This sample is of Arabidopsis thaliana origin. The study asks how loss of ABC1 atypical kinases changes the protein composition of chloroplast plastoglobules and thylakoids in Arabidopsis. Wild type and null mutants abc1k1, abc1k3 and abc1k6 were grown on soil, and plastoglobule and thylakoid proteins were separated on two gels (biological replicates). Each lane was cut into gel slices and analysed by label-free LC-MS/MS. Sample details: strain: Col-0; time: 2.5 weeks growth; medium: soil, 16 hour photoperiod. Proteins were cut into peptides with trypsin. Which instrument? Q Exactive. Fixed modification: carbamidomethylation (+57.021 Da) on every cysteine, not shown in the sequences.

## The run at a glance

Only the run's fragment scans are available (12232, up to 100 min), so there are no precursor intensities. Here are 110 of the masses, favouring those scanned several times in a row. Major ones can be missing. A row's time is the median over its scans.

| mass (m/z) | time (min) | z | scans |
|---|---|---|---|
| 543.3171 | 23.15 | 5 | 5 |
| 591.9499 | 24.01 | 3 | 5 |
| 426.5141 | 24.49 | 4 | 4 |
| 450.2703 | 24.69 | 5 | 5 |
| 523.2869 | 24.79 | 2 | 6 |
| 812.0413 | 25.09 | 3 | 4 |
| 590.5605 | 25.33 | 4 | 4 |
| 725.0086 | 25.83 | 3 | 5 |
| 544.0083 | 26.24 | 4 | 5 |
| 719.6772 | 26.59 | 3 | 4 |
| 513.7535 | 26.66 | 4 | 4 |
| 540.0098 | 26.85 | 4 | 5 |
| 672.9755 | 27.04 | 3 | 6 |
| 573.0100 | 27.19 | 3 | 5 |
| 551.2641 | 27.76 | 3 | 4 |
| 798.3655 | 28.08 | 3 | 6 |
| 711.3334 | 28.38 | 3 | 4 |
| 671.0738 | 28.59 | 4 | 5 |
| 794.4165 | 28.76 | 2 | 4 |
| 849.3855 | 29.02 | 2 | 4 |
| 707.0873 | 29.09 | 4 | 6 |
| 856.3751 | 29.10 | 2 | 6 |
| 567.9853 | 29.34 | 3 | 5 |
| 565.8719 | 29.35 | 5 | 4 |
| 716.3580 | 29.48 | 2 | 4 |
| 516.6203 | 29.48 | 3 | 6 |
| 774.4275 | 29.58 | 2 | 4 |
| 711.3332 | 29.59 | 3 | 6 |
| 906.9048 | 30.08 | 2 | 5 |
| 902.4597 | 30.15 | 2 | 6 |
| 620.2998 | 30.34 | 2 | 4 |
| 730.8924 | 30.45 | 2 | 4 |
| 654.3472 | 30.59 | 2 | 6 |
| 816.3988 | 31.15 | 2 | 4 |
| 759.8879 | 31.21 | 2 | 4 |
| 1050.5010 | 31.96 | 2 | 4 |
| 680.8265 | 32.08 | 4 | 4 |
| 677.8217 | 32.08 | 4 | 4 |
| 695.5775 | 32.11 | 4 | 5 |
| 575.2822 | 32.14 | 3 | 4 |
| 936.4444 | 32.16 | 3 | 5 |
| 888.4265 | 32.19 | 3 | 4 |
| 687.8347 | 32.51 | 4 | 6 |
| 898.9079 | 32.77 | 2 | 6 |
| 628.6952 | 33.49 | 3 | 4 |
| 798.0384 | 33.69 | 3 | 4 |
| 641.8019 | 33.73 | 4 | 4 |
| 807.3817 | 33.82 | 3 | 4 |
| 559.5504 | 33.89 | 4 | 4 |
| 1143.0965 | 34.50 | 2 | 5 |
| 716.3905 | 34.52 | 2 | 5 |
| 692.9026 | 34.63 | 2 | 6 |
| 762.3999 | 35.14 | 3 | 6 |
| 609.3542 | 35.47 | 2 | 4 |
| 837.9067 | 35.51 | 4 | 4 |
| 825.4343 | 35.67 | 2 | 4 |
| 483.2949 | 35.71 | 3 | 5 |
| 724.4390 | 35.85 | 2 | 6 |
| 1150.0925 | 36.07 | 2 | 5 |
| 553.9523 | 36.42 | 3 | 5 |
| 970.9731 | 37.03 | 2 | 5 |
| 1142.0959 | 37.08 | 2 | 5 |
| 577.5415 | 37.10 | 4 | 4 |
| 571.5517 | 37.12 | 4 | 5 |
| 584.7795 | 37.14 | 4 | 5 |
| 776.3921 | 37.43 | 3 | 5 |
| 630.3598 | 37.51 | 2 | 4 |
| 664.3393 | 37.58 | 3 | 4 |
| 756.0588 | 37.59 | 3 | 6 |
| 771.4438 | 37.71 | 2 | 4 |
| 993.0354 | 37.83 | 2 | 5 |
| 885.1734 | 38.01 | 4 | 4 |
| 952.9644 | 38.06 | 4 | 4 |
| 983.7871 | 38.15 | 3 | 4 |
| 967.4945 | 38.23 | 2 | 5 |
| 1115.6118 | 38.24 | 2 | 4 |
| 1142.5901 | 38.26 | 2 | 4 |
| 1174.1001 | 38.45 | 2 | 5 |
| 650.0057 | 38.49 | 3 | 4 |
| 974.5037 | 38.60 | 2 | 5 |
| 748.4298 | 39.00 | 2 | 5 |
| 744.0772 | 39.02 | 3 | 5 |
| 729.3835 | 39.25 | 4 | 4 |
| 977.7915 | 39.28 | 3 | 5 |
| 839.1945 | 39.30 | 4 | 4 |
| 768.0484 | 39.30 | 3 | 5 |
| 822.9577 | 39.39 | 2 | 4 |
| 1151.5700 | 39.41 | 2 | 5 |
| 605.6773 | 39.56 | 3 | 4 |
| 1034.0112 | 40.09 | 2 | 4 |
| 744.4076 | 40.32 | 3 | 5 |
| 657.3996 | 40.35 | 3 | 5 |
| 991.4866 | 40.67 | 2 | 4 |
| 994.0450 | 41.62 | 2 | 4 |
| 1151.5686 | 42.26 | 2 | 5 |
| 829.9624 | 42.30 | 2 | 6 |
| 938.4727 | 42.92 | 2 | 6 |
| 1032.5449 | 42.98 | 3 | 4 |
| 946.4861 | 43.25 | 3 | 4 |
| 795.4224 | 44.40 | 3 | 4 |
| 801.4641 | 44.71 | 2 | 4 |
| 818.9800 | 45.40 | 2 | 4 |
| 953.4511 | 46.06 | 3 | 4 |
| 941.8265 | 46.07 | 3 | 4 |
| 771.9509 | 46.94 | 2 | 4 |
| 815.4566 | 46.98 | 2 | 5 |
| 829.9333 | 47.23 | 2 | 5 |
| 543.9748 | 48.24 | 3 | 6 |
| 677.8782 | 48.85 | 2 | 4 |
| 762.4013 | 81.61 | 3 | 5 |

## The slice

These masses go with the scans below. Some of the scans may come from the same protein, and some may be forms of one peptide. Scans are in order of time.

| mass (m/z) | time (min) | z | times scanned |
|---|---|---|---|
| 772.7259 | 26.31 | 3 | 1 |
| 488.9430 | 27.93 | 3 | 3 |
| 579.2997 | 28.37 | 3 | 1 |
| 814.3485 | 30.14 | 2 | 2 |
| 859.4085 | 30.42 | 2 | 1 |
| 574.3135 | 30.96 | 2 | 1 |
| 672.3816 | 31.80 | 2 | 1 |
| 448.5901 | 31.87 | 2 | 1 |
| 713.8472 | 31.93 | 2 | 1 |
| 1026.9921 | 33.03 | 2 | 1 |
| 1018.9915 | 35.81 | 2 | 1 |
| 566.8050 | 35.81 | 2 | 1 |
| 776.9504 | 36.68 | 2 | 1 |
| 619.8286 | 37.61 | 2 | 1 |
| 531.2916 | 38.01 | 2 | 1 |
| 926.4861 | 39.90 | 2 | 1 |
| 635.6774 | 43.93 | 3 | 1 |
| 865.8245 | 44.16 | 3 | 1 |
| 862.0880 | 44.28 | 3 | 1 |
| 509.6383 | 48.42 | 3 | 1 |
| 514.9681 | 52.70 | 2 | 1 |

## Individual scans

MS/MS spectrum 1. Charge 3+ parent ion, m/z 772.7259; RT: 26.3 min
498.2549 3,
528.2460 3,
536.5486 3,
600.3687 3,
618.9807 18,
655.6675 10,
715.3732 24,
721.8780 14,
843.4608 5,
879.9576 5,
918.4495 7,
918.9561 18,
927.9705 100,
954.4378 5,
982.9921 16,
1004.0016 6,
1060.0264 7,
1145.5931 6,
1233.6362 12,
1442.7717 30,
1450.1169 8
Ranking:
1. AVYQPNGGSPISSTNKPISENR (prob. 60%)
2. none of these (prob. 40%)
Protein: 12-oxophytodienoate reductase 3 (OPR3, Q9FUP0), if the peptide is right
Assigned peaks: 715.3732 [y6] | 843.4608 [y7] | 1145.5931 [y10] | 1442.7717 [y13] | 721.8780 [y13^2] | 927.9705 [y18^2] | 918.9561 [y18-H2O^2] | 982.9921 [y19-H2O^2] | 954.4378 [b10-NH3]

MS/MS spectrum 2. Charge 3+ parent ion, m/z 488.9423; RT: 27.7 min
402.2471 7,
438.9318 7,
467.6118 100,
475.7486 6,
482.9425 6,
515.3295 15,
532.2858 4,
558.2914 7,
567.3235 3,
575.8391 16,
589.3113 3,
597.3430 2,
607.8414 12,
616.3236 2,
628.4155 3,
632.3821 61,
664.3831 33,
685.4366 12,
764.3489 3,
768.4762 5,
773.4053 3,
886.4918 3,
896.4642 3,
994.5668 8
Ranking:
1. HLRPEM[+15.9949]GLLNIR (prob. 99%)
Protein: 3-isopropylmalate dehydrogenase 3, chloroplastic (IMDH3, Q9SA14)
Assigned peaks: 402.2471 [y3] | 515.3295 [y4] | 628.4155 [y5] | 685.4366 [y6] | 607.8414 [y10^2] | 664.3831 [y11^2] | 475.7486 [b8^2] | 532.2858 [b9^2] | 589.3113 [b10^2] | 768.4762 [y7-CH4SO] | 994.5668 [y9-CH4SO] | 575.8391 [y10-CH4SO^2] | 632.3821 [y11-CH4SO^2] | 616.3236 [b5-NH3] | 773.4053 [b7-CH4SO] | 886.4918 [b8-CH4SO] | 467.6118 [parent-CH4SO^3] | 482.9425 [parent-H2O^3]

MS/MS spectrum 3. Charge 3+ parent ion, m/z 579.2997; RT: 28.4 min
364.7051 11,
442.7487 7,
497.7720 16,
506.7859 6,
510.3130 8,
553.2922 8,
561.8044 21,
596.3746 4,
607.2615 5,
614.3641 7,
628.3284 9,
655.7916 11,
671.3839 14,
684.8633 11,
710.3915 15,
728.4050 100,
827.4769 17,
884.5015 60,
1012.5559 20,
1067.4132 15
Ranking: no peptide assigned

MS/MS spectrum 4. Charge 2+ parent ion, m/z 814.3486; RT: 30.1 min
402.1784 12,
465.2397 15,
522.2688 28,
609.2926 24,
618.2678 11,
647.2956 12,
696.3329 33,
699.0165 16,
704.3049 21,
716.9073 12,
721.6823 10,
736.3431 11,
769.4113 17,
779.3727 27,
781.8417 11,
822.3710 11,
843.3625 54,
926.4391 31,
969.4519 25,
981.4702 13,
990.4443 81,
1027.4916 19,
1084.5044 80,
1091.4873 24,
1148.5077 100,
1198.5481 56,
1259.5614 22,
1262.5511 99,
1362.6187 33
Ranking:
1. MAYNGTFM[+15.9949]SSGGFNK (prob. 99%)
Protein: 12-oxophytodienoate reductase 3 (OPR3, Q9FUP0)
Assigned peaks: 522.2688 [y5] | 696.3329 [y7] | 843.3625 [y8] | 990.4443 [y9] | 1091.4873 [y10] | 1148.5077 [y11] | 1262.5511 [y12] | 779.3727 [y8-CH4SO] | 926.4391 [y9-CH4SO] | 1027.4916 [y10-CH4SO] | 1084.5044 [y11-CH4SO] | 1198.5481 [y12-CH4SO] | 704.3049 [y13-H2O^2]

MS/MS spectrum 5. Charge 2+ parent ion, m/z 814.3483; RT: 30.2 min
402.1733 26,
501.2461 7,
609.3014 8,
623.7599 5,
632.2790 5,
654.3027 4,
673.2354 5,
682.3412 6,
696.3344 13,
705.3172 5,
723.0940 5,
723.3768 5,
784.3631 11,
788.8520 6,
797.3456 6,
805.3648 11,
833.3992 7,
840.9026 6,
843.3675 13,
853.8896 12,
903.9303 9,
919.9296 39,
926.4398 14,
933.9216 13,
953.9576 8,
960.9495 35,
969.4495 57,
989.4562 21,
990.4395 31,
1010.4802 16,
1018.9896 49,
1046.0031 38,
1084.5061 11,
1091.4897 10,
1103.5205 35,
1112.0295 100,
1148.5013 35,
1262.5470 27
Same precursor as scan 4 and at about the same time. Shared peaks include that scan's y7, y8, y9, y10, y11 and y12.
Ranking:
1. MAYNGTFM[+15.9949]SSGGFNK (prob. 99%)
Protein: 12-oxophytodienoate reductase 3 (OPR3, Q9FUP0)
Assigned peaks: 609.3014 [y6] | 696.3344 [y7] | 843.3675 [y8] | 990.4395 [y9] | 1091.4897 [y10] | 1148.5013 [y11] | 1262.5470 [y12] | 926.4398 [y9-CH4SO] | 1084.5061 [y11-CH4SO]

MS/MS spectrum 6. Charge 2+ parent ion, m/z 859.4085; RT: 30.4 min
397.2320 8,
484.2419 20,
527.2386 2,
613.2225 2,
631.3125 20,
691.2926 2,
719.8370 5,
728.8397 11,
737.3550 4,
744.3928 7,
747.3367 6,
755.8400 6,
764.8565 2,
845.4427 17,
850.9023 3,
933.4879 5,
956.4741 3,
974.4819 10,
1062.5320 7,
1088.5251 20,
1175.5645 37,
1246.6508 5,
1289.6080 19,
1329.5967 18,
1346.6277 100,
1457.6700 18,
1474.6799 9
Ranking:
1. TAAQGNSNETLFSSYK (prob. 99%)
Protein: 12-oxophytodienoate reductase 3 (OPR3, Q9FUP0)
Assigned peaks: 484.2419 [y4] | 631.3125 [y5] | 744.3928 [y6] | 845.4427 [y7] | 974.4819 [y8] | 1088.5251 [y9] | 1175.5645 [y10] | 1289.6080 [y11] | 1346.6277 [y12] | 1474.6799 [y13] | 956.4741 [y8-H2O] | 1329.5967 [y12-NH3] | 1457.6700 [y13-NH3] | 728.8397 [y13-H2O^2] | 764.8565 [y14-NH3^2] | 850.9023 [parent-NH3^2]

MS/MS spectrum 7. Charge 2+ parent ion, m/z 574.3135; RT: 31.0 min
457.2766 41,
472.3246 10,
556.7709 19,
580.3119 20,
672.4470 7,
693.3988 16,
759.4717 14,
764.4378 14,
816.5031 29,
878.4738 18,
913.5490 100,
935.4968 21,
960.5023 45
Ranking:
1. M[+15.9949]SPGSSIALLR (prob. 99%)
Protein: Cyclin delta-3 (At2g23370, Q8RWU1)
Assigned peaks: 472.3246 [y4] | 672.4470 [y6] | 759.4717 [y7] | 816.5031 [y8] | 913.5490 [y9] | 457.2766 [y9^2]
Probably mixed in: NPGNALLEYR, charge 2, m/z 573.80; its peaks: 580.3119 [y4] | 693.3988 [y5] | 878.4738 [y7] | 935.4968 [y8]

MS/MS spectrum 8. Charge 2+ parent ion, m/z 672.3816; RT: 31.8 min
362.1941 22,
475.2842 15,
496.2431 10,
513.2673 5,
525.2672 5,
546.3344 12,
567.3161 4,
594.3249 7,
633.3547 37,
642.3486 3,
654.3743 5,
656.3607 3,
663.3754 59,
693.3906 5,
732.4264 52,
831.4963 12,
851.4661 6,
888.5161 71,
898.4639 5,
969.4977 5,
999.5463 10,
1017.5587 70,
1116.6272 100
Ranking:
1. QVVEGVVSAIGASK (prob. 99%)
Protein: 12-oxophytodienoate reductase 3 (OPR3, Q9FUP0)
Assigned peaks: 475.2842 [y5] | 633.3547 [y7] | 732.4264 [y8] | 831.4963 [y9] | 888.5161 [y10] | 1017.5587 [y11] | 1116.6272 [y12] | 513.2673 [b5] | 999.5463 [y11-H2O] | 496.2431 [b5-NH3] | 594.3249 [b6-H2O] | 693.3906 [b7-H2O] | 851.4661 [b9-H2O] | 663.3754 [parent-H2O^2]

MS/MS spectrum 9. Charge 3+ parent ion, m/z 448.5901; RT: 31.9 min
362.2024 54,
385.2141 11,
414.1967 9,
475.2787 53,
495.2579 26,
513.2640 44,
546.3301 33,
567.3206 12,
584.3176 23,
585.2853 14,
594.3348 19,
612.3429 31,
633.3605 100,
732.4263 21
Same neutral mass as scan 8, in a different charge state and at about the same time. Shared peaks include that scan's b5, y5, y7 and y8.
Ranking:
1. QVVEGVVSAIGASK (prob. 90%)
Protein: 12-oxophytodienoate reductase 3 (OPR3, Q9FUP0)
Assigned peaks: 362.2024 [y4] | 475.2787 [y5] | 546.3301 [y6] | 633.3605 [y7] | 732.4263 [y8] | 513.2640 [b5] | 612.3429 [b6] | 495.2579 [b5-H2O] | 594.3348 [b6-H2O]

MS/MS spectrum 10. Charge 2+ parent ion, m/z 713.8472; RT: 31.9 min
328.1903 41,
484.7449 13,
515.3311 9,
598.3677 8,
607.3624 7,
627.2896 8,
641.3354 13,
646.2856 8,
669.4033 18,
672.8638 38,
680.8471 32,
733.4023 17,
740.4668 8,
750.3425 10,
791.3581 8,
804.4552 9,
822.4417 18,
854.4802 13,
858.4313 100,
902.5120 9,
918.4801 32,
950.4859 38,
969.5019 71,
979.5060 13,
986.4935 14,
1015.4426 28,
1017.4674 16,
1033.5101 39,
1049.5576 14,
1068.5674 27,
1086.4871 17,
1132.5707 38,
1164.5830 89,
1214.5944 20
Ranking:
1. MYVDNAAM[+15.9949]QLVR (prob. 99%)
Protein: 3-isopropylmalate dehydrogenase 3, chloroplastic (IMDH3, Q9SA14) (or a close relative)
Assigned peaks: 515.3311 [y4] | 733.4023 [y6] | 918.4801 [y8] | 1033.5101 [y9] | 1132.5707 [y10] | 598.3677 [y5-CH4SO] | 669.4033 [y6-CH4SO] | 854.4802 [y8-CH4SO]

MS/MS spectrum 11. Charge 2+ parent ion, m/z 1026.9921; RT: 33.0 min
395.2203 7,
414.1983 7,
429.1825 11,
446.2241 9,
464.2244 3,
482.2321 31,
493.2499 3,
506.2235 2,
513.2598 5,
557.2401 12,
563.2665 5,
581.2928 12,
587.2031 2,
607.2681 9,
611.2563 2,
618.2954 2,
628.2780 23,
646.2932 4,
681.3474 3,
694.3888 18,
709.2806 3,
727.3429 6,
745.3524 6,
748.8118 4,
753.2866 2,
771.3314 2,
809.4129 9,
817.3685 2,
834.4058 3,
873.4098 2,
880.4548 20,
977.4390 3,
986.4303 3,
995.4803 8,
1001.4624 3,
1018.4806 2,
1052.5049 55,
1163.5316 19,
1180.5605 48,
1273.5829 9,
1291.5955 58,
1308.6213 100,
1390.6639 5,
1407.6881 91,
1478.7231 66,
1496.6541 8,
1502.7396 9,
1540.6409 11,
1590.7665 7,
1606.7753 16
Ranking:
1. ELGM[+15.9949]QAVQQGDADLVSYGR (prob. 99%)
Protein: 12-oxophytodienoate reductase 3 (OPR3, Q9FUP0)
Assigned peaks: 482.2321 [y4] | 581.2928 [y5] | 694.3888 [y6] | 809.4129 [y7] | 880.4548 [y8] | 995.4803 [y9] | 1052.5049 [y10] | 1180.5605 [y11] | 1308.6213 [y12] | 1407.6881 [y13] | 1478.7231 [y14] | 1606.7753 [y15] | 646.2932 [b6] | 745.3524 [b7] | 873.4098 [b8] | 1001.4624 [b9] | 464.2244 [y4-H2O] | 1163.5316 [y11-NH3] | 1291.5955 [y12-NH3] | 1390.6639 [y13-NH3] | 429.1825 [b4-H2O] | 557.2401 [b5-H2O] | 628.2780 [b6-H2O] | 727.3429 [b7-H2O] | 618.2954 [a6] | 1018.4806 [parent-NH3^2]

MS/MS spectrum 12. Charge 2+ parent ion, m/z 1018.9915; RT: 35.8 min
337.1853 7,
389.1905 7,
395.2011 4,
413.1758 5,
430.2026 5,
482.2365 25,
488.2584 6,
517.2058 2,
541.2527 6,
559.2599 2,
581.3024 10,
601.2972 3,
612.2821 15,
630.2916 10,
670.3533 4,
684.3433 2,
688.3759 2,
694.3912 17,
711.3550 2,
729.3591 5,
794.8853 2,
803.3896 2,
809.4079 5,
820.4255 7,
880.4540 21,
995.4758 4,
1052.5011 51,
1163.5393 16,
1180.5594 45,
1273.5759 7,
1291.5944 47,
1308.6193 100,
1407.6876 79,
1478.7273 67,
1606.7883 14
Against scan 11, this peptide measures about 16.00 Da lighter. Recurring here: scan 11's y8, y9, y10, y11, y12, y13, y14 and y15. Moved by the same mass: scan 11's b6 to 630.2916, b7 to 729.3591.
Ranking:
1. ELGMQAVQQGDADLVSYGR (prob. 99%)
Protein: 12-oxophytodienoate reductase 3 (OPR3, Q9FUP0)
Assigned peaks: 395.2011 [y3] | 482.2365 [y4] | 581.3024 [y5] | 694.3912 [y6] | 809.4079 [y7] | 880.4540 [y8] | 995.4758 [y9] | 1052.5011 [y10] | 1180.5594 [y11] | 1308.6193 [y12] | 1407.6876 [y13] | 1478.7273 [y14] | 1606.7883 [y15] | 559.2599 [b5] | 630.2916 [b6] | 729.3591 [b7] | 1163.5393 [y11-NH3] | 1291.5944 [y12-NH3] | 794.8853 [y15-H2O^2] | 612.2821 [b6-H2O] | 711.3550 [b7-H2O]

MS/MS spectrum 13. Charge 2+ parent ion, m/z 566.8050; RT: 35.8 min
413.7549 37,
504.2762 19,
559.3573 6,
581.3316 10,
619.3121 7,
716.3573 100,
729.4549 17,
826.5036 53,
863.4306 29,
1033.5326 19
Ranking:
1. VGLFPDSLER (prob. 99%)
Protein: Cyclin delta-3 (At2g23370, Q8RWU1)
Assigned peaks: 504.2762 [y4] | 619.3121 [y5] | 863.4306 [y7] | 1033.5326 [y9] | 716.3573 [b7]

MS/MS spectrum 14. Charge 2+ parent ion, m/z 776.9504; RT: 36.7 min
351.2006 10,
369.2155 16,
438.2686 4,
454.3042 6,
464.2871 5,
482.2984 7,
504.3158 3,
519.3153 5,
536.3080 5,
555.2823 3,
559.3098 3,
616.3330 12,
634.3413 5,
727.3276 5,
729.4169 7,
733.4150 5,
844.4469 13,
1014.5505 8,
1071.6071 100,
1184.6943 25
Ranking:
1. PATVLPQLVDASTLK (prob. 90%)
Protein: 3-isopropylmalate dehydrogenase 3, chloroplastic (IMDH3, Q9SA14) (or a close relative)
Assigned peaks: 519.3153 [y5] | 634.3413 [y6] | 733.4150 [y7] | 1071.6071 [y10] | 536.3080 [y10^2] | 1184.6943 [y11] | 369.2155 [b4] | 482.2984 [b5] | 616.3330 [y6-H2O] | 351.2006 [b4-H2O] | 464.2871 [b5-H2O] | 454.3042 [a5]

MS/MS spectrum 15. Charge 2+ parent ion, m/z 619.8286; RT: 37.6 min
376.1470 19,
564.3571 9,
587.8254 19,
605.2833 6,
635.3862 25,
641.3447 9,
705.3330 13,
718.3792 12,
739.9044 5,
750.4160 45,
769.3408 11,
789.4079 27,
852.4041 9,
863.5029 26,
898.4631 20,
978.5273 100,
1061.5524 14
Ranking:
1. LM[+15.9949]DLDAYLLR (prob. 99%)
Protein: Cyclin delta-3 (At2g23370, Q8RWU1)
Assigned peaks: 564.3571 [y4] | 635.3862 [y5] | 750.4160 [y6] | 863.5029 [y7] | 978.5273 [y8] | 376.1470 [b3] | 587.8254 [parent-CH4SO^2]

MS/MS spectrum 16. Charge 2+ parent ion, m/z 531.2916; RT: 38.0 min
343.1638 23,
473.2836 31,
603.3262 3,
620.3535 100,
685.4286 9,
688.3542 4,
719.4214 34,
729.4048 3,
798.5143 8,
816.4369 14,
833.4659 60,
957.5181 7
Ranking:
1. DLNVFANLR (prob. 99%)
Protein: 3-isopropylmalate dehydrogenase 3, chloroplastic (IMDH3, Q9SA14)
Assigned peaks: 473.2836 [y4] | 620.3535 [y5] | 719.4214 [y6] | 833.4659 [y7] | 343.1638 [b3] | 603.3262 [y5-NH3] | 816.4369 [y7-NH3]

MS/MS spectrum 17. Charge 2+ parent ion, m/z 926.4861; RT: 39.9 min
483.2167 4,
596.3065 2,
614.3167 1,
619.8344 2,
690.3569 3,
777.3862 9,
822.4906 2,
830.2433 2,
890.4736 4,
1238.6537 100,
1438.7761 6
Ranking:
1. NIDASIPTGTIFGIYNR (prob. 60%)
2. none of these (prob. 40%)
Protein: fructose-bisphosphatase (At5g64380, A0A1S5M0M6), if the peptide is right
Assigned peaks: 1238.6537 [y11] | 619.8344 [y11^2] | 1438.7761 [y13] | 614.3167 [b6] | 483.2167 [b5-H2O] | 596.3065 [b6-H2O]

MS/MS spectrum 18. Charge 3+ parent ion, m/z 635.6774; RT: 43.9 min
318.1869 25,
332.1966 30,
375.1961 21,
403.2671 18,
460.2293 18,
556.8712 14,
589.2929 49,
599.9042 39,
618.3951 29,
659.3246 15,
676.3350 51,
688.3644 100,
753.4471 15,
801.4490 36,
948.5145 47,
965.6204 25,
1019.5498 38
Ranking:
1. LVYEGNPLAFLVEQAGGK (prob. 90%)
Protein: fructose-bisphosphatase (At5g64380, A0A1S5M0M6)
Assigned peaks: 332.1966 [y4] | 589.2929 [y6] | 688.3644 [y7] | 801.4490 [y8] | 948.5145 [y9] | 1019.5498 [y10] | 676.3350 [b6]

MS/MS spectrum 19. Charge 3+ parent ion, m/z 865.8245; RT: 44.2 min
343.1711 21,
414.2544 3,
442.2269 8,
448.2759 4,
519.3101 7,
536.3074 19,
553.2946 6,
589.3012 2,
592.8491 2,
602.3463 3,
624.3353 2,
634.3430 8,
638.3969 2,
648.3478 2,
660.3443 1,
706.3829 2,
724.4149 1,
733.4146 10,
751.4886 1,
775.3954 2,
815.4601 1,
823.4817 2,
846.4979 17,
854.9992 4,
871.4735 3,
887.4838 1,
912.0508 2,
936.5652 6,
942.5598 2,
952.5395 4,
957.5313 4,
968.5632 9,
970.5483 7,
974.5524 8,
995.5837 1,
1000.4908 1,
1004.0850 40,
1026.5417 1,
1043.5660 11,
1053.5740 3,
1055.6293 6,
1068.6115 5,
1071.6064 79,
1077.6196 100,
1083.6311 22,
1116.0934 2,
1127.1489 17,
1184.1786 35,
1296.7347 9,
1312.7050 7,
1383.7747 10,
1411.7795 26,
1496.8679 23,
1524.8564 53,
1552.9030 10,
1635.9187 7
Relative to scan 14, this peptide measures about 1042.57 Da heavier. Shared peaks include scan 14's y5, y6, y7, y10 and y10^2. Shifted by that mass: scan 14's b4 to 1411.7795 (b13 here), b5 to 1524.8564 (b14 here).
Ranking:
1. DLNVFANLRPATVLPQLVDASTLK (prob. 99%)
Protein: 3-isopropylmalate dehydrogenase 3, chloroplastic (IMDH3, Q9SA14)
Assigned peaks: 448.2759 [y4] | 519.3101 [y5] | 634.3430 [y6] | 733.4146 [y7] | 846.4979 [y8] | 974.5524 [y9] | 1071.6064 [y10] | 536.3074 [y10^2] | 592.8491 [y11^2] | 1552.9030 [y15] | 854.9992 [y16^2] | 968.5632 [y18^2] | 1004.0850 [y19^2] | 1077.6196 [y20^2] | 1127.1489 [y21^2] | 1184.1786 [y22^2] | 442.2269 [b4] | 589.3012 [b5] | 660.3443 [b6] | 1043.5660 [b9] | 1312.7050 [b12] | 1411.7795 [b13] | 706.3829 [b13^2] | 1524.8564 [b14] | 957.5313 [y9-NH3] | 1053.5740 [y10-H2O] | 995.5837 [y19-NH3^2] | 1068.6115 [y20-H2O^2] | 1026.5417 [b9-NH3] | 648.3478 [b12-NH3^2] | 1383.7747 [a13] | 1496.8679 [a14] | 624.3353 [int. PQLVDA]

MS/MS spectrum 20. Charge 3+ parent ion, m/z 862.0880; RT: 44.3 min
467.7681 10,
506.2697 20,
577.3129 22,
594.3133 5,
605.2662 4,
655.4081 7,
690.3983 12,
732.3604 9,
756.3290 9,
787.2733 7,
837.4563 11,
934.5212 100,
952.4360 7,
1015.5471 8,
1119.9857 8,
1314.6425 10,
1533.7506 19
Ranking:
1. TFYTQDPVVGYTDYPFLAPFSR (prob. 90%)
Protein: 12-oxophytodienoate reductase 3 (OPR3, Q9FUP0)
Assigned peaks: 506.2697 [y4] | 577.3129 [y5] | 690.3983 [y6] | 837.4563 [y7] | 934.5212 [y8] | 467.7681 [y8^2] | 1533.7506 [y13] | 756.3290 [b6] | 952.4360 [b8]

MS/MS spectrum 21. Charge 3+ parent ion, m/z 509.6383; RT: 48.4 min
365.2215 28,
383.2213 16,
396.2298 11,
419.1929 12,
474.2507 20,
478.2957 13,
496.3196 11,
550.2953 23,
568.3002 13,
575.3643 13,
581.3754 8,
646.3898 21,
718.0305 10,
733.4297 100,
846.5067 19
Ranking:
1. ANPLATILSAAMLLK (prob. 90%)
Protein: 3-isopropylmalate dehydrogenase 3, chloroplastic (IMDH3, Q9SA14) (or a close relative)
Assigned peaks: 575.3643 [y5] | 646.3898 [y6] | 733.4297 [y7] | 846.5067 [y8] | 396.2298 [b4] | 568.3002 [b6] | 550.2953 [b6-H2O]

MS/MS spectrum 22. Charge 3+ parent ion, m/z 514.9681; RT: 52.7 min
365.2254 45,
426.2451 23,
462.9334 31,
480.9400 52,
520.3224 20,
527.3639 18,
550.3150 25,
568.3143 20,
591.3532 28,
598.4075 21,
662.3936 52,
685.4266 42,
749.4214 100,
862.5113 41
Against scan 21, this peptide measures about 15.99 Da heavier. The peaks in common include scan 21's b6. Moved by the same mass: scan 21's y5 to 591.3532, y6 to 662.3936, y7 to 749.4214, y8 to 862.5113.
Ranking:
1. ANPLATILSAAM[+15.9949]LLK (prob. 90%)
Protein: 3-isopropylmalate dehydrogenase 3, chloroplastic (IMDH3, Q9SA14) (or a close relative)
Assigned peaks: 520.3224 [y4] | 591.3532 [y5] | 662.3936 [y6] | 749.4214 [y7] | 862.5113 [y8] | 568.3143 [b6] | 685.4266 [y7-CH4SO]

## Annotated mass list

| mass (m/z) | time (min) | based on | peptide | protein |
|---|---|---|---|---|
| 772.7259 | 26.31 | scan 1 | AVYQPNGGSPISSTNKPISENR (uncertain) | OPR3, if the peptide is right |
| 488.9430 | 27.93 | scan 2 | HLRPEM[+15.9949]GLLNIR | IMDH3 |
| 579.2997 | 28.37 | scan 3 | unknown | - |
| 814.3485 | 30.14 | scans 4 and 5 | MAYNGTFM[+15.9949]SSGGFNK | OPR3 |
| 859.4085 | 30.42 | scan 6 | TAAQGNSNETLFSSYK | OPR3 |
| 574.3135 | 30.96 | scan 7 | M[+15.9949]SPGSSIALLR | Cyclin delta-3 (Q8RWU1) |
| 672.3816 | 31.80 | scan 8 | QVVEGVVSAIGASK | OPR3 |
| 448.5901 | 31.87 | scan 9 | QVVEGVVSAIGASK | OPR3 |
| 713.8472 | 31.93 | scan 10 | MYVDNAAM[+15.9949]QLVR | IMDH3 (or a close relative) |
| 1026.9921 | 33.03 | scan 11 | ELGM[+15.9949]QAVQQGDADLVSYGR | OPR3 |
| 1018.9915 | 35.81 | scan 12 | ELGMQAVQQGDADLVSYGR | OPR3 |
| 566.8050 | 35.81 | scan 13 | VGLFPDSLER | Cyclin delta-3 (Q8RWU1) |
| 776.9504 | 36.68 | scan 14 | PATVLPQLVDASTLK | IMDH3 (or a close relative) |
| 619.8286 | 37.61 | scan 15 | LM[+15.9949]DLDAYLLR | Cyclin delta-3 (Q8RWU1) |
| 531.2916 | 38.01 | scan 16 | DLNVFANLR | IMDH3 |
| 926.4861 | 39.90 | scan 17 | NIDASIPTGTIFGIYNR (uncertain) | fructose-bisphosphatase (A0A1S5M0M6), if the peptide is right |
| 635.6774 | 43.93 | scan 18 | LVYEGNPLAFLVEQAGGK | fructose-bisphosphatase (A0A1S5M0M6) |
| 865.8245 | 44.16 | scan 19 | DLNVFANLRPATVLPQLVDASTLK | IMDH3 |
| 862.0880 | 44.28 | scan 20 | TFYTQDPVVGYTDYPFLAPFSR | OPR3 |
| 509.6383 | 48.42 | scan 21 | ANPLATILSAAMLLK | IMDH3 (or a close relative) |
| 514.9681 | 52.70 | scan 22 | ANPLATILSAAM[+15.9949]LLK | IMDH3 (or a close relative) |

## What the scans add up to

- Scans 2, 10, 14, 16, 19, 21 and 22: 6 peptides of 3-isopropylmalate dehydrogenase 3, chloroplastic (IMDH3, Q9SA14). These scans cover residues 126-137, 139-162, 262-273 and 334-348 of its 404 residues. 3 of the peptides could also come from a close relative.
- Scans 4, 5, 6, 8, 9, 11, 12 and 20: 5 peptides of 12-oxophytodienoate reductase 3 (OPR3, Q9FUP0). These scans cover residues 2-17, 221-234, 311-344 and 369-390 of its 391 residues. Scan 1 may belong here too.
- Scans 7, 13 and 15: 3 peptides of Cyclin delta-3 (At2g23370, Q8RWU1). These scans cover residues 85-95, 167-176 and 178-187 of its 340 residues.